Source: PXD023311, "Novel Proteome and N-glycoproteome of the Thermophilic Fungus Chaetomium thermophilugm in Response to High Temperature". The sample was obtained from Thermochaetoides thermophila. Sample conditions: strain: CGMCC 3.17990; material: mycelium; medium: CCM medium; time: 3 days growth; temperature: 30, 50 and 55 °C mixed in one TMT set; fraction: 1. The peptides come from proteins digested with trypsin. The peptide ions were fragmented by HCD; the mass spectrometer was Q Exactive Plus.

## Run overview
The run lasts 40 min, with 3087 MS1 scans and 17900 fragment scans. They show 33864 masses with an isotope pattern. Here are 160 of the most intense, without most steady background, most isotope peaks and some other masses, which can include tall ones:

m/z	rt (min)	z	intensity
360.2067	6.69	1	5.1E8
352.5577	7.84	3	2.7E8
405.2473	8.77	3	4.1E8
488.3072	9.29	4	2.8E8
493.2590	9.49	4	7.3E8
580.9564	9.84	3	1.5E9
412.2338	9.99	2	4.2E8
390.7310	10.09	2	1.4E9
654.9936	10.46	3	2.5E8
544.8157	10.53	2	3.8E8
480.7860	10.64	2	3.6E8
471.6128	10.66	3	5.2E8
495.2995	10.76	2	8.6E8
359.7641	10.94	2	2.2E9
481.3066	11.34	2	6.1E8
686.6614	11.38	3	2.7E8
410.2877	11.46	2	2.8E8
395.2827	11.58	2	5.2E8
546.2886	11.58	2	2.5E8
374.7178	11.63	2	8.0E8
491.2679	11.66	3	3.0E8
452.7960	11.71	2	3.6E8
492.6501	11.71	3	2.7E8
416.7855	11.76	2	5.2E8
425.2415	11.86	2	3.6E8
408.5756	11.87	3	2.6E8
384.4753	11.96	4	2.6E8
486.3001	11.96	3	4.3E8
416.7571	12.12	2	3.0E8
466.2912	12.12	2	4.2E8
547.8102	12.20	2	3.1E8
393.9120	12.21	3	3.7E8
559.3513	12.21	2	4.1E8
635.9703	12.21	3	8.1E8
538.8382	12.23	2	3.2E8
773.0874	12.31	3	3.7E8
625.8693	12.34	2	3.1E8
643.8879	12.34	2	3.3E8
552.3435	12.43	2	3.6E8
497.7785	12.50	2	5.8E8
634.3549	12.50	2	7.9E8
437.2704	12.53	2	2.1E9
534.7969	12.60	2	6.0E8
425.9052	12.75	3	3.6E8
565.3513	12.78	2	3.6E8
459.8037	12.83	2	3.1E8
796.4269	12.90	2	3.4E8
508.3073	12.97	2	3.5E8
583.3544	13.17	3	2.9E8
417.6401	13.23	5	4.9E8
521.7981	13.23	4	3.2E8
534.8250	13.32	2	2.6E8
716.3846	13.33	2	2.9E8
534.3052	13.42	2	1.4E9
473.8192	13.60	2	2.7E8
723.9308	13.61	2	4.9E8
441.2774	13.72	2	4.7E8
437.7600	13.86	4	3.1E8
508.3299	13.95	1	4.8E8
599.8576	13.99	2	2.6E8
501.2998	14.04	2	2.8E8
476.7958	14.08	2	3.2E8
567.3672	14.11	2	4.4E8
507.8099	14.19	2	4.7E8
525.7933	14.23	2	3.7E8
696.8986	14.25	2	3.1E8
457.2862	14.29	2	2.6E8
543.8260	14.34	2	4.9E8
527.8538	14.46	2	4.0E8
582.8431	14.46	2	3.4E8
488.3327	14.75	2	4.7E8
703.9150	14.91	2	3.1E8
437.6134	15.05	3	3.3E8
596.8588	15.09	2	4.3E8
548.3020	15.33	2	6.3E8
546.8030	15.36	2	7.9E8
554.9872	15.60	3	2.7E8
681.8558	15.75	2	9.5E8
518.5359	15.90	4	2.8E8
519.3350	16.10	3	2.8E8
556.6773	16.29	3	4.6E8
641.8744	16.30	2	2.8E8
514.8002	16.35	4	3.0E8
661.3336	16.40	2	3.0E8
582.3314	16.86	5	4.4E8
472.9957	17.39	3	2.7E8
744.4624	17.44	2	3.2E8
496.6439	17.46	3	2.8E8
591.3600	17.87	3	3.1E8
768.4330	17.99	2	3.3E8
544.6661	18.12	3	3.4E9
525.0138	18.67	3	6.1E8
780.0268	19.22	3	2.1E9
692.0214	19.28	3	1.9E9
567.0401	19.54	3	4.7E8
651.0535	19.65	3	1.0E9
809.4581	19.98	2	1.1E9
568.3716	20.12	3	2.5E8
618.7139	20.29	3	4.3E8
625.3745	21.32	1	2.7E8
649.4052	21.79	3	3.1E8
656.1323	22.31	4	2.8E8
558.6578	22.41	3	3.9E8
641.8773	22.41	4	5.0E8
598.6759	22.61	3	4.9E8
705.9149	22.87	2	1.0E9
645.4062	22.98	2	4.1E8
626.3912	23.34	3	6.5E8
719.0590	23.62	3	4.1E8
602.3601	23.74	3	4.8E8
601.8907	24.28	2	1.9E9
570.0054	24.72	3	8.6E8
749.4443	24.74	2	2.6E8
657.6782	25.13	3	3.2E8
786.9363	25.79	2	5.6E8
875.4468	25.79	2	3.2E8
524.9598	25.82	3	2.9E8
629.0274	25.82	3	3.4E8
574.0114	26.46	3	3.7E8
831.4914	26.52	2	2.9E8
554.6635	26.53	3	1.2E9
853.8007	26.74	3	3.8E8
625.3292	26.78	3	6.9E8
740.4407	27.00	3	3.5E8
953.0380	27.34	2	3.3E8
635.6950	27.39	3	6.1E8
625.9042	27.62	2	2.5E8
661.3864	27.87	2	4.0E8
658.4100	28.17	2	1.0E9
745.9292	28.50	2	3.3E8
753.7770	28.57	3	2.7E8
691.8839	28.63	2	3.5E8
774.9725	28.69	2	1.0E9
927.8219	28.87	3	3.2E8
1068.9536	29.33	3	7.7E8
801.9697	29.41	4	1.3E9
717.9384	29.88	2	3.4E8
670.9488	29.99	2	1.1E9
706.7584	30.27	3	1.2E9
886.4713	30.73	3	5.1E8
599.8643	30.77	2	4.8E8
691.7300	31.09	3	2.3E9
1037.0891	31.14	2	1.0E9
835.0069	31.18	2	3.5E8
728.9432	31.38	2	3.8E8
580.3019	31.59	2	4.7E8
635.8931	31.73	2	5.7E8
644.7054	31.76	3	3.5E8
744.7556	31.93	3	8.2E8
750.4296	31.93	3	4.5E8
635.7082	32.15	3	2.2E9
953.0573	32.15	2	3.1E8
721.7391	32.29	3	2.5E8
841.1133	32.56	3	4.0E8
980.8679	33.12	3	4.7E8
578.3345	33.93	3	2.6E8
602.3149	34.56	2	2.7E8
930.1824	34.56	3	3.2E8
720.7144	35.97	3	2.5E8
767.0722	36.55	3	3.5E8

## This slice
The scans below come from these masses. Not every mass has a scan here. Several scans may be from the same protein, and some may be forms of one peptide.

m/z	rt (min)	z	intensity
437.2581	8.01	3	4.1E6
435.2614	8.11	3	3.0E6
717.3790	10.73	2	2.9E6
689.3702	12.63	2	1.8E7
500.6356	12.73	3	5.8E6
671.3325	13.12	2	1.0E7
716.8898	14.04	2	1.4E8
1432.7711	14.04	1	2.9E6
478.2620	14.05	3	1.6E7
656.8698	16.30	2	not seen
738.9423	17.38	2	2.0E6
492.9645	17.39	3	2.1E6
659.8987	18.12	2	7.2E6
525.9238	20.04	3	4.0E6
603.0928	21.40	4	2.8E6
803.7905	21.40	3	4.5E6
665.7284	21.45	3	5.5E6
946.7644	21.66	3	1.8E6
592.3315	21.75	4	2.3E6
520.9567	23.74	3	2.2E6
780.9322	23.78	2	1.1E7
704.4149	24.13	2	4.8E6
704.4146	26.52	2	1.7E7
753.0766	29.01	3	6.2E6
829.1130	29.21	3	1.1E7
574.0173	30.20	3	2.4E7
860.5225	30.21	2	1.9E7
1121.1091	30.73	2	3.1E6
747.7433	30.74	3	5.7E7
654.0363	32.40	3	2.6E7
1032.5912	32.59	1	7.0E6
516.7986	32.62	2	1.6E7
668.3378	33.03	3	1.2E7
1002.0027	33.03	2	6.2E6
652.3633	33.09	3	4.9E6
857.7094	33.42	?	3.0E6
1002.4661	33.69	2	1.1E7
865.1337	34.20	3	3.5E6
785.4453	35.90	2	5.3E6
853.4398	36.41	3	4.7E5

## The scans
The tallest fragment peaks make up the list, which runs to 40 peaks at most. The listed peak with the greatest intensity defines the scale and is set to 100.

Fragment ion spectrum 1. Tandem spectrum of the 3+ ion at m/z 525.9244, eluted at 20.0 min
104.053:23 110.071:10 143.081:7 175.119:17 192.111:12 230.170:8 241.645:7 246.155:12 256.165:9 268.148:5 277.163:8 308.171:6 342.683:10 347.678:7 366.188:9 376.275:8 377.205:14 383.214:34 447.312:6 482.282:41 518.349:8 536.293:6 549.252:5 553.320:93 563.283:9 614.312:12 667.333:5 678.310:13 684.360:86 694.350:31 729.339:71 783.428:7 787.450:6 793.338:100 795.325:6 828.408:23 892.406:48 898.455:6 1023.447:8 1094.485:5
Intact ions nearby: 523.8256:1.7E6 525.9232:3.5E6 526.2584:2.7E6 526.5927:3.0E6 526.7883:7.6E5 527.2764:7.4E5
Candidate: [+229.1629]-M[+15.9949]WDDVMAVHAR
Confidence: 99%
Protein: Peroxisomal hydratase-dehydrogenase-epimerase (CTHT_0039010, G0S3V4, Chaetomium thermophilum)
Ion assignments: 793.338 (b4), 553.320 (y5), 684.360 (y6), 729.339 (b4-64), 892.406 (b5), 482.282 (y4), 383.214 (y3), 104.053 (M immonium), 828.408 (b5-64), 175.119 (y1), 377.205 (b1), 678.310 (b3), 246.155 (y2), 192.111 (y3^2), 614.312 (b3-64), 342.683 (y6^2), 110.071 (H immonium), 366.188 (y3-17), 563.283 (b2), 230.170 (tag ion), 277.163 (y5^2), 1023.447 (b6), 783.428 (y7), 241.645 (y4^2), 308.171 (internal AVH), 898.455 (y8), 536.293 (y5-17), 667.333 (y6-17), 1094.485 (b7)

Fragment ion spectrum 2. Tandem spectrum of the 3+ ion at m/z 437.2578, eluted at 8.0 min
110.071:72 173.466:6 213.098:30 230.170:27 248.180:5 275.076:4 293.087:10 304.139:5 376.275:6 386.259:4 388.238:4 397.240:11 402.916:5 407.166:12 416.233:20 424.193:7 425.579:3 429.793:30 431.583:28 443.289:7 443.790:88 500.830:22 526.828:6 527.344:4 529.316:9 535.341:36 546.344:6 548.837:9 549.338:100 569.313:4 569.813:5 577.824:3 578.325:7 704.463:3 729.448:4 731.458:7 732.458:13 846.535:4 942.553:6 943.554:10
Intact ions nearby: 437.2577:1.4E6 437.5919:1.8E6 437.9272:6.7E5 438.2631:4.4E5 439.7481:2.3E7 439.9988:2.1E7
Candidate: [+229.1629]-GEIK[+229.1629]PNHG
Confidence: 95%
Protein: Band 7 domain-containing protein (CTHT_0019930, G0S372, Chaetomium thermophilum)
Ion assignments: 549.338 (b6^2), 443.790 (b4^2), 110.071 (H immonium), 213.098 (y2), 431.583 (precursor-17^3), 230.170 (tag ion), 416.233 (b2), 407.166 (y4-17), 529.316 (b3), 424.193 (y4), 388.238 (a2)

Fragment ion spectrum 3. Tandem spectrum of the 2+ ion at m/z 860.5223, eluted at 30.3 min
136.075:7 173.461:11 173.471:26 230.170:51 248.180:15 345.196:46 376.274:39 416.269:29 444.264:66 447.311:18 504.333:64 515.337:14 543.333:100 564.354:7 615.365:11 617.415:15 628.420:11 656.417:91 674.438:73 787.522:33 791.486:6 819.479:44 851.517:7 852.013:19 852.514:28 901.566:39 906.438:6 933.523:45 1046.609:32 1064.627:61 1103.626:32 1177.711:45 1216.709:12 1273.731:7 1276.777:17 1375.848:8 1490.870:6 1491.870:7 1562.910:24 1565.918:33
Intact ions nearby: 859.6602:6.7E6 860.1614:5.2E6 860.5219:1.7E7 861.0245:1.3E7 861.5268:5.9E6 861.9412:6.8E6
Candidate: [+229.1629]-DVVLYNLGIGAK[+229.1629]
Confidence: 99%
Protein: Peroxisomal hydratase-dehydrogenase-epimerase (CTHT_0039010, G0S3V4, Chaetomium thermophilum)
Ion assignments: 543.333 (b3), 656.417 (b4), 674.438 (y5), 444.264 (b2), 504.333 (y3), 1064.627 (y8), 230.170 (tag ion), 345.196 (b1), 1177.711 (y9), 933.523 (b6), 819.479 (b5), 901.566 (y7), 376.274 (y1), 787.522 (y6), 1103.626 (b8), 1046.609 (b7), 416.269 (a2), 852.514 (precursor-17^2 M+1), 852.013 (precursor-17^2), 447.311 (y2), 1276.777 (y10), 617.415 (y4), 515.337 (a3), 1216.709 (b9), 628.420 (a4), 1375.848 (y11), 136.075 (Y immonium), 851.517 (precursor-18^2), 1273.731 (b10), 791.486 (a5)

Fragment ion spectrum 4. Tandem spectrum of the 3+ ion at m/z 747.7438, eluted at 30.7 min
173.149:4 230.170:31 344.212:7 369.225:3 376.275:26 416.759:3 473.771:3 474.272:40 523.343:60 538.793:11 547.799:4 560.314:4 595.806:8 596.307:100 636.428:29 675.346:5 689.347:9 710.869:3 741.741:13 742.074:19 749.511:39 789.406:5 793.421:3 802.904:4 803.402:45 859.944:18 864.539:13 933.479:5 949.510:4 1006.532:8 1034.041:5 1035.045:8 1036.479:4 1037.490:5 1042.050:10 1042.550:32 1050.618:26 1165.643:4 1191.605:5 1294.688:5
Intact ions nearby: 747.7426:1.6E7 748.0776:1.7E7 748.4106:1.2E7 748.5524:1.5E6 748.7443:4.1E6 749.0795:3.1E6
Candidate: [+229.1629]-NMK[+229.1629]DEDWDLIFK[+229.1629]
Confidence: 99%
Protein: Peroxisomal hydratase-dehydrogenase-epimerase (CTHT_0039010, G0S3V4, Chaetomium thermophilum)
Ion assignments: 596.307 (b6^2), 523.343 (y2), 803.402 (b9^2), 474.272 (b4^2), 749.511 (y4), 230.170 (tag ion), 636.428 (y3), 1050.618 (y6), 376.275 (y1), 742.074 (precursor-17^3), 859.944 (b10^2), 864.539 (y5), 741.741 (precursor-18^3), 538.793 (b5^2), 689.347 (b7^2), 344.212 (b1), 933.479 (b11^2), 1294.688 (y8), 1191.605 (b6), 1165.643 (y7), 949.510 (y11^2), 416.759 (b3^2)

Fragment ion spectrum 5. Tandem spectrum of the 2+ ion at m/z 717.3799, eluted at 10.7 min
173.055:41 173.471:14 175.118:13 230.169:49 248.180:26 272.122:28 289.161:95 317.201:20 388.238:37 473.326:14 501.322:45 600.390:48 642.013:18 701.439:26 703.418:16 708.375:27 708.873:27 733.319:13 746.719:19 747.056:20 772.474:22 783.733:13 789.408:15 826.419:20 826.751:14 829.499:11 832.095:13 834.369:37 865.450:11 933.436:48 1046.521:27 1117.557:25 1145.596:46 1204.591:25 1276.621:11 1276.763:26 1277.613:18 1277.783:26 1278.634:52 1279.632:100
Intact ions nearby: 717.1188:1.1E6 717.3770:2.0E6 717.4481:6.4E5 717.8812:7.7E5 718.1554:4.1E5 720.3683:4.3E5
Candidate: [+229.1629]-SAIVTAGNSN[+0.9840]GGR
Confidence: 99%
Protein: Carboxypeptidase M14A (CTHT_0018930, G0S2Y4, Chaetomium thermophilum)
Ion assignments: 289.161 (y3), 230.169 (tag ion), 600.390 (b4), 933.436 (y10), 1145.596 (b10), 501.322 (b3), 173.055 (internal N[+0.9840]G), 834.369 (y9), 388.238 (b2), 708.873 (precursor-18^2 M+1), 708.375 (precursor-18^2), 1046.521 (y11), 701.439 (b5), 1117.557 (y12), 772.474 (b6), 317.201 (b1), 473.326 (a3), 175.118 (y1), 733.319 (y8), 829.499 (b7)

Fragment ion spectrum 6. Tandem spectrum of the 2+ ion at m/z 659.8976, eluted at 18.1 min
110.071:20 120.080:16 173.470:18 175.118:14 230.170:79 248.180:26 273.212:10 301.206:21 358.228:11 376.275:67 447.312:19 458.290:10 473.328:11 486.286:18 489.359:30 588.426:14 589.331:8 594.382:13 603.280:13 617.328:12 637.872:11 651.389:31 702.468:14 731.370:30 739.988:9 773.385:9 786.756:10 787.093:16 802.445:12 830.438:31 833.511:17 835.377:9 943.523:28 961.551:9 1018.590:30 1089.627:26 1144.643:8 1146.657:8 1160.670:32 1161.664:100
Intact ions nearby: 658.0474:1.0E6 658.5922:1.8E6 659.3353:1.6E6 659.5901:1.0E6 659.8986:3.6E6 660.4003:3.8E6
Candidate: [+229.1629]-AGQMNVLK[+229.1629]
Confidence: 99%
Protein: GPI-anchored cell surface glycoprotein (CTHT_0026630, G0S6L4, Chaetomium thermophilum)
Ion assignments: 230.170 (tag ion), 376.275 (y1), 830.438 (b6), 651.389 (precursor-17^2), 731.370 (b5), 489.359 (y2), 1018.590 (y7), 943.523 (b7), 301.206 (b1), 486.286 (b3), 833.511 (y5), 588.426 (y3), 702.468 (y4), 617.328 (b4), 802.445 (a6), 358.228 (b2), 273.212 (a1), 458.290 (a3), 589.331 (a4)

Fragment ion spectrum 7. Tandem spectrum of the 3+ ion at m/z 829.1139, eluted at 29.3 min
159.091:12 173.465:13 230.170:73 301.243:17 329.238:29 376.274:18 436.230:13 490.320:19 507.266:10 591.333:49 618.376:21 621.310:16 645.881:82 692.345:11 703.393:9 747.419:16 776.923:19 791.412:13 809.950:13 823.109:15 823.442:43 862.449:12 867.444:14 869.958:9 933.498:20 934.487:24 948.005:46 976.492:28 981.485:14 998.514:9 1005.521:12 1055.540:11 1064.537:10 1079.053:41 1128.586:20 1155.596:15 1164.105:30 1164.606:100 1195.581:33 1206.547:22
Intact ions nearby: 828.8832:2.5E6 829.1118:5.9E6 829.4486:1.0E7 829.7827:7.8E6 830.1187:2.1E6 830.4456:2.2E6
Candidate: [+229.1629]-VFDFENVDK[+229.1629]WEQNK[+229.1629]
Confidence: 99%
Protein: Phospholipase (CTHT_0038480, G0S8L2, Chaetomium thermophilum)
Ion assignments: 645.881 (y6^2), 230.170 (tag ion), 591.333 (b3), 948.005 (y11^2), 823.442 (precursor-17^3), 1079.053 (y13^2), 1195.581 (b8), 329.238 (b1), 934.487 (b11^2), 618.376 (y3), 933.498 (y5), 490.320 (y2), 776.923 (b9^2), 376.274 (y1), 301.243 (a1), 747.419 (y4), 823.109 (precursor-18^3), 981.485 (b6), 867.444 (b5), 809.950 (y9^2), 159.091 (W immonium), 1005.521 (y12^2), 1055.540 (b13^2), 998.514 (b12^2), 703.393 (y7^2), 869.958 (b10^2)

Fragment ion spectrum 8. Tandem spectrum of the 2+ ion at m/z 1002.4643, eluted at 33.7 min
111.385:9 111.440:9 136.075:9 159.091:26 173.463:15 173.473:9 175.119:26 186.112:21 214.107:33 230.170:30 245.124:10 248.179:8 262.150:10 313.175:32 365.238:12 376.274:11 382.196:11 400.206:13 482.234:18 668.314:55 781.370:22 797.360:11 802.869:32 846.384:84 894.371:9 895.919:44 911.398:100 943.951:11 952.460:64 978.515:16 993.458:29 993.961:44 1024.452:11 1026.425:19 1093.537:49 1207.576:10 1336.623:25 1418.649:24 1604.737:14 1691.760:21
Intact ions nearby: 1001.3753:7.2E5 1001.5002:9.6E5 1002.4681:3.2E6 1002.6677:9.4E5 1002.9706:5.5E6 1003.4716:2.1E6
Candidate: no reliable match

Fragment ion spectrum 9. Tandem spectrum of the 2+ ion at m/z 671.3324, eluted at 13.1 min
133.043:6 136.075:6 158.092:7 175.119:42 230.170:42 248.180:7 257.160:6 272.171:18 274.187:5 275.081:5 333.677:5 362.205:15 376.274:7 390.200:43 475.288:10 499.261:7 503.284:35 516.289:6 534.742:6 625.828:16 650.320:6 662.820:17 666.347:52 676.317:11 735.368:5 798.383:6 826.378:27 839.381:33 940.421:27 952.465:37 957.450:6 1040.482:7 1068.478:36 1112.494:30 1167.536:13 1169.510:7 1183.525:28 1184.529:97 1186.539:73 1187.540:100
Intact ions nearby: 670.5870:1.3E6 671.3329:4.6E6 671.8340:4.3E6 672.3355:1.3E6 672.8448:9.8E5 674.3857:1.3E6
Candidate: [+229.1629]-C[+57.0215]IYC[+57.0215]NQVR
Confidence: 99%
Protein: Uncharacterized protein (CTHT_0055930, G0SC49, Chaetomium thermophilum)
Ion assignments: 666.347 (b3), 390.200 (b1), 175.119 (y1), 230.170 (tag ion), 952.465 (y7), 1068.478 (b6), 503.284 (b2), 839.381 (y6), 940.421 (b5), 826.378 (b4), 662.820 (precursor-17^2), 362.205 (a1), 1167.536 (b7), 676.317 (y5), 475.288 (a2), 1040.482 (a6), 158.092 (y1-17), 499.261 (y4-17), 516.289 (y4), 257.160 (y2-17), 133.043 (C(cam) immonium), 136.075 (Y immonium), 798.383 (a4), 274.187 (y2), 275.081 (internal C[+57.0215]N)

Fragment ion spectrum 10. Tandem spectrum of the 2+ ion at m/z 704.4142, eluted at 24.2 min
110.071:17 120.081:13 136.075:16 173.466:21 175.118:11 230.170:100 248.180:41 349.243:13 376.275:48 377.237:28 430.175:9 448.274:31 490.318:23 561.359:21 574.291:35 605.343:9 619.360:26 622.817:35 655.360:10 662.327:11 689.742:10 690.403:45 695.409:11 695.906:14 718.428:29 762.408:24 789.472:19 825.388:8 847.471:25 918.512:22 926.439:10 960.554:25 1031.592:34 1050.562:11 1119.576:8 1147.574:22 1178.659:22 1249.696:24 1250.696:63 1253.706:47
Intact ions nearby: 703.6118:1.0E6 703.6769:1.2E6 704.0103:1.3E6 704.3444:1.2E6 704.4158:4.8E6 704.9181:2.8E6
Candidate: [+229.1629]-FALEVENK[+229.1629]
Confidence: 99%
Protein: tRNA-dihydrouridine synthase-like protein (CTHT_0053870, G0SBK2, Chaetomium thermophilum)
Ion assignments: 230.170 (tag ion), 376.275 (y1), 690.403 (b4), 1031.592 (y7), 448.274 (b2), 718.428 (y4), 377.237 (b1), 619.360 (y3), 847.471 (y5), 960.554 (y6), 490.318 (y2), 918.512 (b6), 561.359 (b3), 789.472 (b5), 695.906 (precursor-17^2), 120.081 (F immonium), 349.243 (a1), 695.409 (precursor-18^2)

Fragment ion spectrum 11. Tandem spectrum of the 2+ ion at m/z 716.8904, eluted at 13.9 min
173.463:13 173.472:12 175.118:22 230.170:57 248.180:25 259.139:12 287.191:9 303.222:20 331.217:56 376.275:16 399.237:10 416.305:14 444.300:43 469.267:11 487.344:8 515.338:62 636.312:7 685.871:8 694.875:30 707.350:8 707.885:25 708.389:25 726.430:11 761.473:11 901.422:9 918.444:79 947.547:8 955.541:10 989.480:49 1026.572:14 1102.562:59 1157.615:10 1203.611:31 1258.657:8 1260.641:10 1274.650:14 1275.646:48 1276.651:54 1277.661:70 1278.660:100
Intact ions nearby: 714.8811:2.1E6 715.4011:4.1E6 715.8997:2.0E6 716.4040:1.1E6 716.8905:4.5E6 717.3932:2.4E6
Candidate: [+229.1629]-TIAPNAGTAMTR
Confidence: 99%
Protein: Peroxisomal hydratase-dehydrogenase-epimerase (CTHT_0039010, G0S3V4, Chaetomium thermophilum)
Ion assignments: 918.444 (y9), 515.338 (b3), 1102.562 (y11), 230.170 (tag ion), 331.217 (b1), 989.480 (y10), 444.300 (b2), 708.389 (precursor-18^2 M+1), 707.885 (precursor-18^2), 175.118 (y1), 303.222 (a1), 1026.572 (b9), 416.305 (a2), 259.139 (y2-17), 726.430 (b5), 955.541 (b8), 1157.615 (b10), 901.422 (y9-17), 1258.657 (b11), 487.344 (a3), 707.350 (y7), 636.312 (y6)

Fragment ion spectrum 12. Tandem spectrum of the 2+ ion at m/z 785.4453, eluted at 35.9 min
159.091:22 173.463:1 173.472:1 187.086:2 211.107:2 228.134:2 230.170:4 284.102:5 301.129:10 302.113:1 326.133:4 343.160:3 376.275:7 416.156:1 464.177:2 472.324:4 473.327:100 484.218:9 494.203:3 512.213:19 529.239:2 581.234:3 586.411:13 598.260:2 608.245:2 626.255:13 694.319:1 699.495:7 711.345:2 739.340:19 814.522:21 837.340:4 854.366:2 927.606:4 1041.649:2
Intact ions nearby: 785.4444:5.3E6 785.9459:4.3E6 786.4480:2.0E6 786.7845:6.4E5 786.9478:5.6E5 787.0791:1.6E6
Candidate: not identified

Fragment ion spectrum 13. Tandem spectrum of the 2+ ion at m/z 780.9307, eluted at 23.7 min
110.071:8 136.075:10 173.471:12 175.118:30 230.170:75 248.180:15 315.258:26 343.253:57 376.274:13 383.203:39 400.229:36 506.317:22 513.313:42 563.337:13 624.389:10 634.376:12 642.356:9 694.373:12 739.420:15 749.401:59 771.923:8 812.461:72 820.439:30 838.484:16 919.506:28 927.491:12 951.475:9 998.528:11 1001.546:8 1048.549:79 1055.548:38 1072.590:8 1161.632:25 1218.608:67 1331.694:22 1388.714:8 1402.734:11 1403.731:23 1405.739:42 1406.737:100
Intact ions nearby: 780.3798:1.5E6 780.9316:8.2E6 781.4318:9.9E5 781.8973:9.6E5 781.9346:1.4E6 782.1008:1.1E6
Candidate: [+229.1629]-LYGADAVEIPGAR
Confidence: 99%
Protein: Dl-glycerol-3-phosphatase-like protein (CTHT_0059930, G0SEW4, Chaetomium thermophilum)
Ion assignments: 1048.549 (b8), 230.170 (tag ion), 812.461 (y8), 1218.608 (y12), 749.401 (b5), 343.253 (b1), 513.313 (y5), 383.203 (y4-17), 1055.548 (y11), 400.229 (y4), 175.118 (y1), 820.439 (b6), 919.506 (b7), 315.258 (a1), 1161.632 (b9), 506.317 (b2), 563.337 (b3), 634.376 (b4), 927.491 (y9), 998.528 (y10), 136.075 (Y immonium), 642.356 (y6), 771.923 (precursor-18^2)

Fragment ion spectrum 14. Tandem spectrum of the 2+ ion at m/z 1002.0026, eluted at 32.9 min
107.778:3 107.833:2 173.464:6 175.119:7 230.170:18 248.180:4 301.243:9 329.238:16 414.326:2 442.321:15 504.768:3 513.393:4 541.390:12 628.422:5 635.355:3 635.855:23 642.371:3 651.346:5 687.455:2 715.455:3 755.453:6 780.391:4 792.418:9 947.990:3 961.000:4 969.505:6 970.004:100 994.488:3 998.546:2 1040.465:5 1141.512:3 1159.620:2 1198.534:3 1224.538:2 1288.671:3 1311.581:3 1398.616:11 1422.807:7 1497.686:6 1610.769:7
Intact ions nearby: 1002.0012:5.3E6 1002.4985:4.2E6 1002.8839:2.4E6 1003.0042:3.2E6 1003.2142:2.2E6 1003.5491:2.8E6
Candidate: [+229.1629]-VLVSSM[+15.9949]TMEEIFSER
Confidence: 98%
Protein: Band 7 domain-containing protein (CTHT_0019930, G0S372, Chaetomium thermophilum)
Ion assignments: 970.004 (precursor-64^2), 230.170 (tag ion), 329.238 (b1), 442.321 (b2), 541.390 (b3), 1398.616 (y12-64), 301.243 (a1), 175.119 (y1), 1610.769 (y14-64), 1497.686 (y13-64), 1040.465 (y8), 651.346 (y5), 628.422 (b4), 513.393 (a3), 780.391 (y6), 1141.512 (y9), 1311.581 (y11-64), 715.455 (b5), 687.455 (a5), 1159.620 (b9-64), 414.326 (a2)

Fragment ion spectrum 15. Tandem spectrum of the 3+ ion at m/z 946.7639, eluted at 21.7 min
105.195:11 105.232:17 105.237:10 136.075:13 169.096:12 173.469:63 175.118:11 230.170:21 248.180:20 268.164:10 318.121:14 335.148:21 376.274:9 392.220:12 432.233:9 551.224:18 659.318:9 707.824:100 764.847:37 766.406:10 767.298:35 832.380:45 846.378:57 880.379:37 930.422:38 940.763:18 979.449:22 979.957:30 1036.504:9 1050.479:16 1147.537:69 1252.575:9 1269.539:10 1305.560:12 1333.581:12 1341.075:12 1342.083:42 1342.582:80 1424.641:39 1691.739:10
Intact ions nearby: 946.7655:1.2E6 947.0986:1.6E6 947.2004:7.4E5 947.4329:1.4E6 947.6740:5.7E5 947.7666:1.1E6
Candidate: [+229.1629]-AYYRPMAC[+57.0215]GDGGYPAVLSESEC[+57.0215]R
Confidence: 99%
Protein: Carboxypeptidase (CTHT_0026440, G0S6J5, Chaetomium thermophilum)
Ion assignments: 707.824 (b10^2), 1147.537 (y10), 846.378 (b13^2), 1424.641 (y13), 930.422 (b15^2), 880.379 (y7), 764.847 (b12^2), 767.298 (y6), 979.957 (b16^2), 979.449 (y8), 230.170 (tag ion), 335.148 (y2), 940.763 (precursor-18^3), 551.224 (y4), 1050.479 (y9), 318.121 (y2-17), 136.075 (Y immonium), 169.096 (internal PA), 392.220 (b4^2), 175.118 (y1), 268.164 (internal PAV), 1269.539 (y22^2), 1691.739 (b13), 766.406 (b4-17), 1252.575 (b21^2), 432.233 (b5-17^2), 1036.504 (b17^2)

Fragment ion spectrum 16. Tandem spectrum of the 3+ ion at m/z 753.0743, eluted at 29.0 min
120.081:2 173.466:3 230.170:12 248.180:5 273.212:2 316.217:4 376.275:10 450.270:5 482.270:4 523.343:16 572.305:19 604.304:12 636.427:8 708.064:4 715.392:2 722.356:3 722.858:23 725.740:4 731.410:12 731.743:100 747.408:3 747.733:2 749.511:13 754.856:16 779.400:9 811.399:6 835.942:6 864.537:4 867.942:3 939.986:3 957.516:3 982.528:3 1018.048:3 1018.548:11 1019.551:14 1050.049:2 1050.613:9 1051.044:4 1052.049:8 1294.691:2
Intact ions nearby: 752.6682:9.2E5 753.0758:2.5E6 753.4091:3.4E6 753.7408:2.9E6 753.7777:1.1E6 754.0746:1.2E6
Relative to scan 4, this peptide measures about 15.99 Da heavier. The peaks in common include that scan's y1, y2, y3, y4, y5, y6 and y8. Shifted by that mass, divided by the ion's charge: scan 4's b4^2 to 482.270, b6^2 to 604.304, b9^2 to 811.399, b10^2 to 867.942.
Candidate: [+229.1629]-NM[+15.9949]K[+229.1629]DEDWDLIFK[+229.1629]
Confidence: 99%
Protein: Peroxisomal hydratase-dehydrogenase-epimerase (CTHT_0039010, G0S3V4, Chaetomium thermophilum)
Ion assignments: 731.743 (precursor-64^3), 523.343 (y2), 754.856 (b8^2), 749.511 (y4), 604.304 (b6^2), 230.170 (tag ion), 376.275 (y1), 1050.613 (y6), 636.427 (y3), 811.399 (b9^2), 864.537 (y5), 316.217 (a1), 482.270 (b4^2), 867.942 (b10^2), 120.081 (F immonium), 1294.691 (y8)

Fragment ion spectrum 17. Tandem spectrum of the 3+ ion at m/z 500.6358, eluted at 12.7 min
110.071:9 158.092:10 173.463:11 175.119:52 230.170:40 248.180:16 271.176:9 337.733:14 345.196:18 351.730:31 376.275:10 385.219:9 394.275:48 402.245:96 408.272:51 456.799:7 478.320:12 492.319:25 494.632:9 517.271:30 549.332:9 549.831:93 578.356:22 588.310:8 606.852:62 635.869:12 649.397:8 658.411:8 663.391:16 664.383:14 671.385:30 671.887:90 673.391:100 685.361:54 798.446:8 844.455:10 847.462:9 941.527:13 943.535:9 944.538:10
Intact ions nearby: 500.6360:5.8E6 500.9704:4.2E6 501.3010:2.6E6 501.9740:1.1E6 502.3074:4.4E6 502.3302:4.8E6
Candidate: [+229.1629]-DK[+229.1629]IPAN[+0.9840]NLR
Confidence: 99%
Protein: Uncharacterized protein (CTHT_0055930, G0SC49, Chaetomium thermophilum)
Ion assignments: 402.245 (y3), 549.831 (b6^2), 606.852 (b7^2), 685.361 (y6), 175.119 (y1), 408.272 (b3^2), 230.170 (tag ion), 351.730 (b2^2), 517.271 (y4), 492.319 (b5^2), 578.356 (y8^2), 345.196 (b1), 663.391 (b8^2), 158.092 (y1-17), 494.632 (precursor-18^3), 385.219 (y3-17), 271.176 (y2-17), 588.310 (y5), 798.446 (y7), 456.799 (b4^2)

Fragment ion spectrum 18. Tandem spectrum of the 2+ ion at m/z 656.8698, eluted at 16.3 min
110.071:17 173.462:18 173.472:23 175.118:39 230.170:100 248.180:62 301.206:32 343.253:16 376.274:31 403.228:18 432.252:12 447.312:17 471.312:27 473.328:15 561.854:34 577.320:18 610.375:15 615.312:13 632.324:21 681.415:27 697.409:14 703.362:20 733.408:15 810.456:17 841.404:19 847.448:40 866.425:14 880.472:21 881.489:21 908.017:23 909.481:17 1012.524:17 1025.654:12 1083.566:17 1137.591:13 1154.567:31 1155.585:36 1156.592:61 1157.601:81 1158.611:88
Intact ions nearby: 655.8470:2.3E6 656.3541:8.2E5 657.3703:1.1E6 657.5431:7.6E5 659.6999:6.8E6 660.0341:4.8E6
Candidate: [+229.1629]-AMAEAYAK[+229.1629]
Confidence: 99%
Protein: Band 7 domain-containing protein (CTHT_0019930, G0S372, Chaetomium thermophilum)
Ion assignments: 230.170 (tag ion), 301.206 (b1), 376.274 (y1), 681.415 (y4), 632.324 (b4), 881.489 (y6), 703.362 (b5), 810.456 (y5), 447.312 (y2), 1012.524 (y7), 610.375 (y3), 866.425 (b6)

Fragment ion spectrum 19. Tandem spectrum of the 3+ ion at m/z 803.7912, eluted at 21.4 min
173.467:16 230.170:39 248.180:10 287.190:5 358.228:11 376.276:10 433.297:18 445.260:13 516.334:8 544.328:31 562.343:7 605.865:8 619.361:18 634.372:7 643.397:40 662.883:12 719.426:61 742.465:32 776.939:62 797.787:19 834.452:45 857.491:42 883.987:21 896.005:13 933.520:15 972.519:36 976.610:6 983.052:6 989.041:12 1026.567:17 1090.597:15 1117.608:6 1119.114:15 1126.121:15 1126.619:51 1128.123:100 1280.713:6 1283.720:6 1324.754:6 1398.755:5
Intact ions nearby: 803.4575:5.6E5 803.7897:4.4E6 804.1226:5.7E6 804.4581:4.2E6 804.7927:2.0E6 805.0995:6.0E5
Candidate: [+229.1629]-GASVVVN[+0.9840]DLGGSFK[+229.1629]GEGK[+229.1629]
Confidence: 99%
Protein: Peroxisomal hydratase-dehydrogenase-epimerase (CTHT_0039010, G0S3V4, Chaetomium thermophilum)
Ion assignments: 776.939 (y11^2), 719.426 (y10^2), 834.452 (y12^2), 857.491 (b7), 643.397 (b5), 230.170 (tag ion), 972.519 (b8), 742.465 (b6), 544.328 (b4), 883.987 (y13^2), 797.787 (precursor-18^3), 619.361 (y4), 433.297 (y2), 1026.567 (y16^2), 933.520 (y14^2), 896.005 (b14^2), 445.260 (b3), 662.883 (y9^2), 989.041 (b16^2), 358.228 (b2), 376.276 (y1), 516.334 (a4), 605.865 (y7^2), 634.372 (y8^2), 562.343 (y3), 1324.754 (y9), 976.610 (y5), 983.052 (y15^2), 287.190 (b1)

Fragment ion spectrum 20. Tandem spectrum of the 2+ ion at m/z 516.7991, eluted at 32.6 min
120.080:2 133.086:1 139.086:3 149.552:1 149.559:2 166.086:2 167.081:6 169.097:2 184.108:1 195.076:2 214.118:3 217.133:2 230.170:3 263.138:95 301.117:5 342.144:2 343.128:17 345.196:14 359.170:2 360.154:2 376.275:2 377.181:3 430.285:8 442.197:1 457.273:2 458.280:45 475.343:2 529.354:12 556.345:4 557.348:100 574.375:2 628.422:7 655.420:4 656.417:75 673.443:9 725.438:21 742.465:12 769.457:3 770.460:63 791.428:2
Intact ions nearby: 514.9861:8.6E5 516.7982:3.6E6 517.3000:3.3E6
Candidate: [+229.1629]-DLVVNPF
Confidence: 99%
Protein: Putative rho-GTPase-activating protein (CTHT_0029220, G0S834, Chaetomium thermophilum)
Ion assignments: 557.348 (b3), 263.138 (y2), 656.417 (b4), 770.460 (b5), 458.280 (b2), 345.196 (b1), 529.354 (a3), 742.465 (a5), 430.285 (a2), 628.422 (a4), 230.170 (tag ion), 214.118 (internal VN), 377.181 (y3), 360.154 (y3-17), 120.080 (F immonium), 359.170 (y3-18), 166.086 (y1)

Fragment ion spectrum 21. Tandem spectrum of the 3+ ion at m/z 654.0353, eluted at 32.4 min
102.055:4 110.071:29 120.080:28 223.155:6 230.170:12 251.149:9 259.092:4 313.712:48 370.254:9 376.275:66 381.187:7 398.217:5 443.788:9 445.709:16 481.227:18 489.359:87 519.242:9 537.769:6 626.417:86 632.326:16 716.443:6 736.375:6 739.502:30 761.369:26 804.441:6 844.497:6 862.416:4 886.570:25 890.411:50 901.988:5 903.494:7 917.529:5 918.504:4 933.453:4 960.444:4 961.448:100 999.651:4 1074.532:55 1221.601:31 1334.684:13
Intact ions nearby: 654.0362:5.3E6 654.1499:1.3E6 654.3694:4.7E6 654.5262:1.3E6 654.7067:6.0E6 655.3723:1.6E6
Candidate: [+229.1629]-C[+57.0215]ELEEAIFLHLK[+229.1629]
Confidence: 99%
Protein: Putative rho-GTPase-activating protein (CTHT_0029220, G0S834, Chaetomium thermophilum)
Ion assignments: 961.448 (b6), 489.359 (y2), 626.417 (y3), 376.275 (y1), 1074.532 (b7), 890.411 (b5), 313.712 (y3^2), 1221.601 (b8), 739.502 (y4), 110.071 (H immonium), 120.080 (F immonium), 761.369 (b4), 886.570 (y5), 632.326 (b3), 1334.684 (b9), 230.170 (tag ion), 370.254 (y4^2), 251.149 (internal LH), 443.788 (y5^2), 519.242 (b2), 223.155 (internal LH-28), 736.375 (b10^2), 398.217 (internal FLH), 933.453 (a6), 102.055 (E immonium), 862.416 (a5), 259.092 (internal EE), 999.651 (y6)

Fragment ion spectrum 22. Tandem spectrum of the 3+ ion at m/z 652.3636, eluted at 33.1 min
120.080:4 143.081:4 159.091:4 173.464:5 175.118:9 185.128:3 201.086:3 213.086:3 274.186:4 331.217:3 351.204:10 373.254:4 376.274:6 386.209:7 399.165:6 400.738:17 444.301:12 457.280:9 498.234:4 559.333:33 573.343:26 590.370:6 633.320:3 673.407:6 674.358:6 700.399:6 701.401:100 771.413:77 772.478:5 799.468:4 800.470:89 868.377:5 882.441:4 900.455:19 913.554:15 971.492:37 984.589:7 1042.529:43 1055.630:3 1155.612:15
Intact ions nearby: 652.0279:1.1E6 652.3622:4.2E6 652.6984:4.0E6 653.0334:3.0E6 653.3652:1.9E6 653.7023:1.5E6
Candidate: [+229.1629]-TIEQVLAAEPDWVVR
Confidence: 99%
Protein: Dl-glycerol-3-phosphatase-like protein (CTHT_0059930, G0SEW4, Chaetomium thermophilum)
Ion assignments: 701.401 (b4), 800.470 (b5), 771.413 (y6), 1042.529 (y9), 971.492 (y8), 559.333 (y4), 573.343 (b3), 900.455 (y7), 1155.612 (y10), 913.554 (b6), 444.301 (b2), 175.118 (y1), 386.209 (y6^2), 984.589 (b7), 674.358 (y5), 673.407 (a4), 399.165 (internal PDW), 772.478 (a5), 882.441 (y7-18), 373.254 (y3), 159.091 (W immonium), 274.186 (y2), 498.234 (internal PDWV), 143.081 (internal AA), 331.217 (b1), 201.086 (internal AE), 213.086 (internal PD), 1055.630 (b8), 185.128 (internal LA)

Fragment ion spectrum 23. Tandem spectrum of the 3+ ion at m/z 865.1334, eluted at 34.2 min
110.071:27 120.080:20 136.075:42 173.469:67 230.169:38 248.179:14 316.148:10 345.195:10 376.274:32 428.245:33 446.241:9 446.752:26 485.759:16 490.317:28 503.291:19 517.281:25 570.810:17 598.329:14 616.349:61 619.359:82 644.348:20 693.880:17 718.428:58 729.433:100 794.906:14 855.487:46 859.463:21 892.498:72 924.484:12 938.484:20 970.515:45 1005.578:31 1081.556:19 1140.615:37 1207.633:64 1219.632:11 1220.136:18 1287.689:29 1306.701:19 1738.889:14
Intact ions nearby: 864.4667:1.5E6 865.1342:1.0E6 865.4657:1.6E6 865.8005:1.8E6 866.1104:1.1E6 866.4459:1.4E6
Candidate: [+229.1629]-DTAVLYLSDVFGLDHVENK[+229.1629]
Confidence: 99%
Protein: Dienelactone hydrolase domain-containing protein (CTHT_0022020, G0S3Z9, Chaetomium thermophilum)
Ion assignments: 729.433 (b5), 619.359 (y3), 892.498 (b6), 1207.633 (b9), 616.349 (b4), 718.428 (y4), 855.487 (y5), 970.515 (y6), 136.075 (Y immonium), 230.169 (tag ion), 1140.615 (y8), 428.245 (y5^2), 376.274 (y1), 1005.578 (b7), 1287.689 (y9), 490.317 (y2), 110.071 (H immonium), 517.281 (b3), 859.463 (precursor-17^3), 120.080 (F immonium), 644.348 (y9^2), 938.484 (b15^2), 1306.701 (b10), 570.810 (y8^2), 693.880 (y10^2), 485.759 (y6^2), 1738.889 (b14), 794.906 (y12^2), 345.195 (b1), 316.148 (internal LSD), 446.241 (b2)

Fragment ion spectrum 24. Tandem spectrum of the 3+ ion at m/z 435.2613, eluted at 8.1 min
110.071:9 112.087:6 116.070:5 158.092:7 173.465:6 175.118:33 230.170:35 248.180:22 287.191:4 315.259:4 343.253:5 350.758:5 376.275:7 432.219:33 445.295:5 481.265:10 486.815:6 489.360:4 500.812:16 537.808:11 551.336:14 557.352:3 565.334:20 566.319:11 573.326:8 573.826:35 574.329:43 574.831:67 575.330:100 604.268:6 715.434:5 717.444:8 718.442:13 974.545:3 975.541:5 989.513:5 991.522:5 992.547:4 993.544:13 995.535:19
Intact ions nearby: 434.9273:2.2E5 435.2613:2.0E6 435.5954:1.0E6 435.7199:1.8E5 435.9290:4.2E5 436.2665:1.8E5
Candidate: [+229.1629]-IK[+229.1629]GDQER
Confidence: 98%
Protein: Band 7 domain-containing protein (CTHT_0019930, G0S372, Chaetomium thermophilum)
Ion assignments: 230.170 (tag ion), 432.219 (y3), 175.118 (y1), 565.334 (b6^2), 500.812 (b5^2), 481.265 (y6^2), 158.092 (y1-17), 604.268 (y5), 112.087 (R-17 immonium), 350.758 (b2^2), 343.253 (b1), 315.259 (a1)

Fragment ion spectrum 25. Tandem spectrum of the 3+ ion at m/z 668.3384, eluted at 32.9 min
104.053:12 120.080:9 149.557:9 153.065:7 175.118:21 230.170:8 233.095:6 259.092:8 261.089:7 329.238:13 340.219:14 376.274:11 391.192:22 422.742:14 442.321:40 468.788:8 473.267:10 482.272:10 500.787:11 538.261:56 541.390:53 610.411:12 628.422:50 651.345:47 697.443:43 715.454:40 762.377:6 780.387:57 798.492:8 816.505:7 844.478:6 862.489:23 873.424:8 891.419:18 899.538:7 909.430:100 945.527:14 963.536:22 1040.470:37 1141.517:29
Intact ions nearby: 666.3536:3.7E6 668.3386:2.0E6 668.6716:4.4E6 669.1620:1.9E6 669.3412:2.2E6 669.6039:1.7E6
The same neutral mass as scan 14, at another charge and at about the same time. Recurring here: scan 14's b3, b4, b5, y1, y5, y6, y8 and y9.
Candidate: [+229.1629]-VLVSSM[+15.9949]TMEEIFSER
Confidence: 99%
Protein: Band 7 domain-containing protein (CTHT_0019930, G0S372, Chaetomium thermophilum)
Ion assignments: 909.430 (y7), 780.387 (y6), 538.261 (y4), 541.390 (b3), 628.422 (b4), 651.345 (y5), 697.443 (b5-18), 442.321 (b2), 715.454 (b5), 1040.470 (y8), 1141.517 (y9), 862.489 (b6), 963.536 (b7), 391.192 (y3), 175.118 (y1), 891.419 (y7-18), 945.527 (b7-18), 329.238 (b1), 104.053 (M immonium), 610.411 (b4-18), 120.080 (F immonium), 259.092 (internal EE), 230.170 (tag ion), 798.492 (b6-64), 899.538 (b7-64), 261.089 (internal ME), 233.095 (internal TM), 844.478 (b6-18), 762.377 (y6-18)

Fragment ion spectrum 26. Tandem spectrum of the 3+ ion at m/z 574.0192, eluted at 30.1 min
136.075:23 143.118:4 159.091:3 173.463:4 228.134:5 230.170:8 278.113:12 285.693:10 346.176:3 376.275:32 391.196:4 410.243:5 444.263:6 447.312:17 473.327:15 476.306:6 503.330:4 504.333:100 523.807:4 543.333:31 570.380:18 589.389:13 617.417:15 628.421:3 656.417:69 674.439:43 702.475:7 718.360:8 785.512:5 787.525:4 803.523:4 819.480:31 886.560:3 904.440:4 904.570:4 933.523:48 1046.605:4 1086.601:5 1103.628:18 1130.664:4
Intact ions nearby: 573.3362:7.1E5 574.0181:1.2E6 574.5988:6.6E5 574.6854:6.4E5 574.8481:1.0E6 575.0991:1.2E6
Same neutral mass as scan 3, in a different charge state and at about the same time. Recurring here: that scan's b7, b8, y1, y2, y3, y4, y5 and y6.
Candidate: [+229.1629]-DVVLYNLGIGAK[+229.1629]
Confidence: 99%
Protein: Peroxisomal hydratase-dehydrogenase-epimerase (CTHT_0039010, G0S3V4, Chaetomium thermophilum)
Ion assignments: 504.333 (y3), 656.417 (b4), 933.523 (b6), 674.439 (y5), 376.275 (y1), 543.333 (b3), 819.480 (b5), 136.075 (Y immonium), 1103.628 (b8), 447.312 (y2), 617.417 (y4), 278.113 (internal YN), 230.170 (tag ion), 444.263 (b2), 1086.601 (b8-17), 228.134 (internal NL), 787.525 (y6), 1046.605 (b7), 391.196 (internal LYN), 628.421 (a4)
Likely also present: [+229.1629]-FVIITTPEPVGATAVPPK[+229.1629] [z=4] - 473.327 (y2), 476.306 (b2), 570.380 (y3), 589.389 (b3), 702.475 (b4), 803.523 (b5), 904.570 (b6), 1130.664 (b8)

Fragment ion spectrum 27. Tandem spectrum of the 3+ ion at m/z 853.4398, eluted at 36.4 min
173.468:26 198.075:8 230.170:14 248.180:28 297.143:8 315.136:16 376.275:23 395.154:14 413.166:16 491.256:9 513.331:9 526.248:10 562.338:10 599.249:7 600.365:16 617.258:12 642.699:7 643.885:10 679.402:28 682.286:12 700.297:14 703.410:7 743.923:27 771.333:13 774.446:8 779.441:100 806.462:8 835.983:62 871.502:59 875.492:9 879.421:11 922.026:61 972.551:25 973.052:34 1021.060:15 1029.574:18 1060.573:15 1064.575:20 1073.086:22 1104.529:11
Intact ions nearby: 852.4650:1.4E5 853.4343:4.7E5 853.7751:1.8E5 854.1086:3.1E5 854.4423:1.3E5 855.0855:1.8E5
Candidate: [+229.1629]-MADAFGGPAGLLQYMMIE[+57.0215]K[+229.1629]
Confidence: 40%
Protein: Band 7 domain-containing protein (CTHT_0019930, G0S372, Chaetomium thermophilum), if the peptide is right
Ion assignments: 376.275 (y1), 230.170 (tag ion), 879.421 (b7), 1104.529 (b10), 562.338 (y2), 806.462 (y4)

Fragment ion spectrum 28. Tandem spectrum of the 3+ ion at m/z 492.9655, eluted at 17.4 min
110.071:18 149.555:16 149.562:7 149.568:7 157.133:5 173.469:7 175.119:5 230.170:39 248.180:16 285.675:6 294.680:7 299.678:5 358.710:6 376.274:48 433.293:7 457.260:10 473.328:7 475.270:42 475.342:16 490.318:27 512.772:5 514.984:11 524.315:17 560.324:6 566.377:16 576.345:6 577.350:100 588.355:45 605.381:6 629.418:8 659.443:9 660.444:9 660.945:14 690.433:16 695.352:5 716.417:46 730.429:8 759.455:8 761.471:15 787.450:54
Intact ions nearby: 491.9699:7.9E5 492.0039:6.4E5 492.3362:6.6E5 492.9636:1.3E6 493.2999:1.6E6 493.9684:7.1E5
Candidate: [+229.1629]-SGTLQAISNK[+229.1629]
Confidence: 99%
Protein: Uncharacterized protein CTHT_0071780 (CTHT_0071780, P0CT47, Chaetomium thermophilum)
Ion assignments: 577.350 (y3), 787.450 (b6), 376.274 (y1), 716.417 (b5), 588.355 (b4), 475.270 (b3), 230.170 (tag ion), 490.318 (y2), 690.433 (y4), 761.471 (y5), 457.260 (b3-18), 759.455 (a6), 560.324 (y3-17)

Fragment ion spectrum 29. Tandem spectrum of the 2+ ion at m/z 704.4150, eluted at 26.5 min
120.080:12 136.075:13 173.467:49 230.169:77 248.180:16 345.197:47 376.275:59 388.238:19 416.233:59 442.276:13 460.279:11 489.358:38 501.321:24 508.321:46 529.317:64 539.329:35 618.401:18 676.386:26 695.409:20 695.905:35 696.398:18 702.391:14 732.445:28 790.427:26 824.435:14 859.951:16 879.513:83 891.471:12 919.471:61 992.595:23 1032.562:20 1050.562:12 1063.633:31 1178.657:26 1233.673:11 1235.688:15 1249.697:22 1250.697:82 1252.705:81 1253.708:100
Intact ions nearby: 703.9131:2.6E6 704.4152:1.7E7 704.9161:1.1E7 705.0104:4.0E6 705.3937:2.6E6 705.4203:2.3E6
Candidate: [+229.1629]-DAIFNELK[+229.1629]
Confidence: 99%
Protein: Putative rho-GTPase-activating protein (CTHT_0029220, G0S834, Chaetomium thermophilum)
Ion assignments: 879.513 (y5), 230.169 (tag ion), 529.317 (b3), 919.471 (b6), 416.233 (b2), 376.275 (y1), 345.197 (b1), 489.358 (y2), 695.905 (precursor-17^2), 1063.633 (y7), 732.445 (y4), 676.386 (b4), 790.427 (b5), 501.321 (a3), 992.595 (y6), 695.409 (precursor-18^2), 1032.562 (b7), 388.238 (a2), 618.401 (y3), 120.080 (F immonium), 891.471 (a6)

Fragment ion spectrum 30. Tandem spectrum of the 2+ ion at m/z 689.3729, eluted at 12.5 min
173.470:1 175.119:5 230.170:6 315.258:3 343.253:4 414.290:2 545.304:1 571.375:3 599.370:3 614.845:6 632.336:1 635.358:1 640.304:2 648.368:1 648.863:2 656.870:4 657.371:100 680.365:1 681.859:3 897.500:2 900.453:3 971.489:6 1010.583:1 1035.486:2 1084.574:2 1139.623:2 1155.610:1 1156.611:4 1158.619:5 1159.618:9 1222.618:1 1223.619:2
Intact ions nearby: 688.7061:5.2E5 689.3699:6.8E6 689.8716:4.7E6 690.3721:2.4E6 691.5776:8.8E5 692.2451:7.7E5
Candidate: [+229.1629]-LAGQM[+15.9949]SQLER
Confidence: 90%
Protein: Band 7 domain-containing protein (CTHT_0019930, G0S372, Chaetomium thermophilum)
Ion assignments: 657.371 (precursor-64^2), 971.489 (y9-64), 230.170 (tag ion), 175.119 (y1), 343.253 (b1), 900.453 (y8-64), 315.258 (a1), 599.370 (b4), 571.375 (a4), 1139.623 (b9-64), 414.290 (b2), 897.500 (b7-64), 1035.486 (y9), 632.336 (y5), 680.365 (precursor-18^2), 1010.583 (b8-64), 545.304 (y4)

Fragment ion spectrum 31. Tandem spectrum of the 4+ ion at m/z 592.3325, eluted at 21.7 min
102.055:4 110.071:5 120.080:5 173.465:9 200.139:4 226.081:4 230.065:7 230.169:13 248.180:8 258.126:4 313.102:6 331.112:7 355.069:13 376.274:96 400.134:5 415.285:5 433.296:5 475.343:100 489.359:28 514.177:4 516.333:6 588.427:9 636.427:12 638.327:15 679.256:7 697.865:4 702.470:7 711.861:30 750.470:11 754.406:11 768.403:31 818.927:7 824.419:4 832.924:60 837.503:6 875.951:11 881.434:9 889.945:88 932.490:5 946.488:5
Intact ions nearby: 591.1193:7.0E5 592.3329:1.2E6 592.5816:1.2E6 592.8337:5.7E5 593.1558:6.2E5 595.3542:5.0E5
Candidate: [+229.1629]-KGTTSANDRDFLENIVK[+229.1629]
Confidence: 55%
Other possibilities: K[+229.1629]GTTSANDRDFLENIVK[+229.1629], probability 40%
Protein: Band 7 domain-containing protein (CTHT_0019930, G0S372, Chaetomium thermophilum)
Ion assignments for the leading candidate: 475.343 (y2), 376.274 (y1), 889.945 (b14^2), 832.924 (b13^2), 768.403 (b12^2), 711.861 (b11^2), 638.327 (b10^2), 230.169 (tag ion), 881.434 (b14-17^2), 588.427 (y3), 702.470 (y4), 516.333 (b3), 415.285 (b2), 120.080 (F immonium), 946.488 (b15^2), 102.055 (E immonium)

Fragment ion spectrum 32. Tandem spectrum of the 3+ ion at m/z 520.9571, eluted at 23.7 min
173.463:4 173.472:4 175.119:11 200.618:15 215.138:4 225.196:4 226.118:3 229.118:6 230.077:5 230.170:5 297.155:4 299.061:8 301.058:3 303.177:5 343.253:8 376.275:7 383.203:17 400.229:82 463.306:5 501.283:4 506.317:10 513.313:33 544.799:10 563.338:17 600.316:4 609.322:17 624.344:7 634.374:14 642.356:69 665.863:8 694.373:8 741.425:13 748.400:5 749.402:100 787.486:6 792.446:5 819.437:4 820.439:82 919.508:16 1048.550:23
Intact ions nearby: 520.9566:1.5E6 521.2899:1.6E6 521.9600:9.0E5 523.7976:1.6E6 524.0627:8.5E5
Same neutral mass as scan 13, in a different charge state and at about the same time. Recurring here: scan 13's b5, b6, b7, b8, y1, y4, y5 and y6.
Candidate: [+229.1629]-LYGADAVEIPGAR
Confidence: 99%
Protein: Dl-glycerol-3-phosphatase-like protein (CTHT_0059930, G0SEW4, Chaetomium thermophilum)
Ion assignments: 749.402 (b5), 400.229 (y4), 820.439 (b6), 642.356 (y6), 513.313 (y5), 1048.550 (b8), 383.203 (y4-17), 563.338 (b3), 919.508 (b7), 200.618 (y4^2), 634.374 (b4), 741.425 (y7), 175.119 (y1), 506.317 (b2), 343.253 (b1), 624.344 (y6-18), 229.118 (internal VE), 303.177 (y3), 230.170 (tag ion), 792.446 (a6), 226.118 (internal PGA)

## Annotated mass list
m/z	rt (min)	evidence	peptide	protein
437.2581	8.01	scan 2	[+229.1629]-GEIK[+229.1629]PNHG	Band 7 domain-containing protein (G0S372)
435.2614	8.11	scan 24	[+229.1629]-IK[+229.1629]GDQER	Band 7 domain-containing protein (G0S372)
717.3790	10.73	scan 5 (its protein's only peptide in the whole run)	[+229.1629]-SAIVTAGNSN[+0.9840]GGR	Carboxypeptidase M14A (G0S2Y4) (rests on one peptide)
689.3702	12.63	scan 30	[+229.1629]-LAGQM[+15.9949]SQLER	Band 7 domain-containing protein (G0S372)
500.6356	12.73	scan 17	[+229.1629]-DK[+229.1629]IPAN[+0.9840]NLR	Uncharacterized protein (G0SC49)
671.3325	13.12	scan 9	[+229.1629]-C[+57.0215]IYC[+57.0215]NQVR	Uncharacterized protein (G0SC49)
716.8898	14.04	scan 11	[+229.1629]-TIAPNAGTAMTR	Peroxisomal hydratase-dehydrogenase-epimerase (G0S3V4)
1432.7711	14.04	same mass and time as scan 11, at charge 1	[+229.1629]-TIAPNAGTAMTR	Peroxisomal hydratase-dehydrogenase-epimerase (G0S3V4)
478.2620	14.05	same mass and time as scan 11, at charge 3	[+229.1629]-TIAPNAGTAMTR	Peroxisomal hydratase-dehydrogenase-epimerase (G0S3V4)
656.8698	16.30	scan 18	[+229.1629]-AMAEAYAK[+229.1629]	Band 7 domain-containing protein (G0S372)
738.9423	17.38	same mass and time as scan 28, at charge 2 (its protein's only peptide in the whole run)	[+229.1629]-SGTLQAISNK[+229.1629]	CTHT_0071780 (rests on one peptide)
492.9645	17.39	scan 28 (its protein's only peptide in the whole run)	[+229.1629]-SGTLQAISNK[+229.1629]	CTHT_0071780 (rests on one peptide)
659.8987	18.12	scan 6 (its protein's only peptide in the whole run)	[+229.1629]-AGQMNVLK[+229.1629]	GPI-anchored cell surface glycoprotein (G0S6L4) (rests on one peptide)
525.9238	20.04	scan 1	[+229.1629]-M[+15.9949]WDDVMAVHAR	Peroxisomal hydratase-dehydrogenase-epimerase (G0S3V4)
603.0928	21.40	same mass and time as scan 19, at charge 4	[+229.1629]-GASVVVN[+0.9840]DLGGSFK[+229.1629]GEGK[+229.1629]	Peroxisomal hydratase-dehydrogenase-epimerase (G0S3V4)
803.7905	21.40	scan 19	[+229.1629]-GASVVVN[+0.9840]DLGGSFK[+229.1629]GEGK[+229.1629]	Peroxisomal hydratase-dehydrogenase-epimerase (G0S3V4)
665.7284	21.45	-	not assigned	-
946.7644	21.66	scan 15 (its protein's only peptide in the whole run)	[+229.1629]-AYYRPMAC[+57.0215]GDGGYPAVLSESEC[+57.0215]R	Carboxypeptidase (G0S6J5) (rests on one peptide)
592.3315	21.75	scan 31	[+229.1629]-KGTTSANDRDFLENIVK[+229.1629] (site uncertain)	Band 7 domain-containing protein (G0S372)
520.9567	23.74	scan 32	[+229.1629]-LYGADAVEIPGAR	Dl-glycerol-3-phosphatase-like protein (G0SEW4)
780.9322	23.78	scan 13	[+229.1629]-LYGADAVEIPGAR	Dl-glycerol-3-phosphatase-like protein (G0SEW4)
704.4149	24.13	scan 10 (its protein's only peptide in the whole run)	[+229.1629]-FALEVENK[+229.1629]	tRNA-dihydrouridine synthase-like protein (G0SBK2) (rests on one peptide)
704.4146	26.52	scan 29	[+229.1629]-DAIFNELK[+229.1629]	Putative rho-GTPase-activating protein (G0S834)
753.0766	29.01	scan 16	[+229.1629]-NM[+15.9949]K[+229.1629]DEDWDLIFK[+229.1629]	Peroxisomal hydratase-dehydrogenase-epimerase (G0S3V4)
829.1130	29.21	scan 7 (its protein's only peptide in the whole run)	[+229.1629]-VFDFENVDK[+229.1629]WEQNK[+229.1629]	Phospholipase (G0S8L2) (rests on one peptide)
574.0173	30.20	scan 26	[+229.1629]-DVVLYNLGIGAK[+229.1629]	Peroxisomal hydratase-dehydrogenase-epimerase (G0S3V4)
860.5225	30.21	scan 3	[+229.1629]-DVVLYNLGIGAK[+229.1629]	Peroxisomal hydratase-dehydrogenase-epimerase (G0S3V4)
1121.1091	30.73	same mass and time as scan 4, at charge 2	[+229.1629]-NMK[+229.1629]DEDWDLIFK[+229.1629]	Peroxisomal hydratase-dehydrogenase-epimerase (G0S3V4)
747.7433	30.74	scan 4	[+229.1629]-NMK[+229.1629]DEDWDLIFK[+229.1629]	Peroxisomal hydratase-dehydrogenase-epimerase (G0S3V4)
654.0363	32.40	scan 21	[+229.1629]-C[+57.0215]ELEEAIFLHLK[+229.1629]	Putative rho-GTPase-activating protein (G0S834)
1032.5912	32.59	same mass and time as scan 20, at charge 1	[+229.1629]-DLVVNPF	Putative rho-GTPase-activating protein (G0S834)
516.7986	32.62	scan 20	[+229.1629]-DLVVNPF	Putative rho-GTPase-activating protein (G0S834)
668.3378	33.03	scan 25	[+229.1629]-VLVSSM[+15.9949]TMEEIFSER	Band 7 domain-containing protein (G0S372)
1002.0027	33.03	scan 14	[+229.1629]-VLVSSM[+15.9949]TMEEIFSER	Band 7 domain-containing protein (G0S372)
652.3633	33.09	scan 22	[+229.1629]-TIEQVLAAEPDWVVR	Dl-glycerol-3-phosphatase-like protein (G0SEW4)
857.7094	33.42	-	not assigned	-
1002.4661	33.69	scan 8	not assigned	-
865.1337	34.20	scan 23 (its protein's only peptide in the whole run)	[+229.1629]-DTAVLYLSDVFGLDHVENK[+229.1629]	Dienelactone hydrolase domain-containing protein (G0S3Z9) (rests on one peptide)
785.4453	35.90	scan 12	not assigned	-
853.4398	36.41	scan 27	[+229.1629]-MADAFGGPAGLLQYMMIE[+57.0215]K[+229.1629] (only a guess)	Band 7 domain-containing protein (G0S372), if the peptide is right

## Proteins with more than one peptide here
- Scans 1, 3, 4, 11, 16, 19 and 26: 5 peptides of Peroxisomal hydratase-dehydrogenase-epimerase (CTHT_0039010, G0S3V4, Chaetomium thermophilum). These scans cover residues 32-49, 109-120, 408-418, 484-495 and 631-642 of its 892 residues.
- Scans 2, 14, 18, 24, 25, 30 and 31: 6 peptides of Band 7 domain-containing protein (CTHT_0019930, G0S372, Chaetomium thermophilum). These scans cover residues 126-142, 151-165, 248-254, 460-467 and 565-582 of its 582 residues. Scan 27 may belong here too.
- Scans 9 and 17: 2 peptides of Uncharacterized protein (CTHT_0055930, G0SC49, Chaetomium thermophilum). These scans cover residues 184-191 and 214-222 of its 392 residues.
- Scans 13, 22 and 32: 2 peptides of Dl-glycerol-3-phosphatase-like protein (CTHT_0059930, G0SEW4, Chaetomium thermophilum). These scans cover residues 89-101 and 200-214 of its 253 residues.
- Scans 20, 21 and 29: 3 peptides of Putative rho-GTPase-activating protein (CTHT_0029220, G0S834, Chaetomium thermophilum). These scans cover residues 101-107, 370-381 and 657-664 of its 899 residues.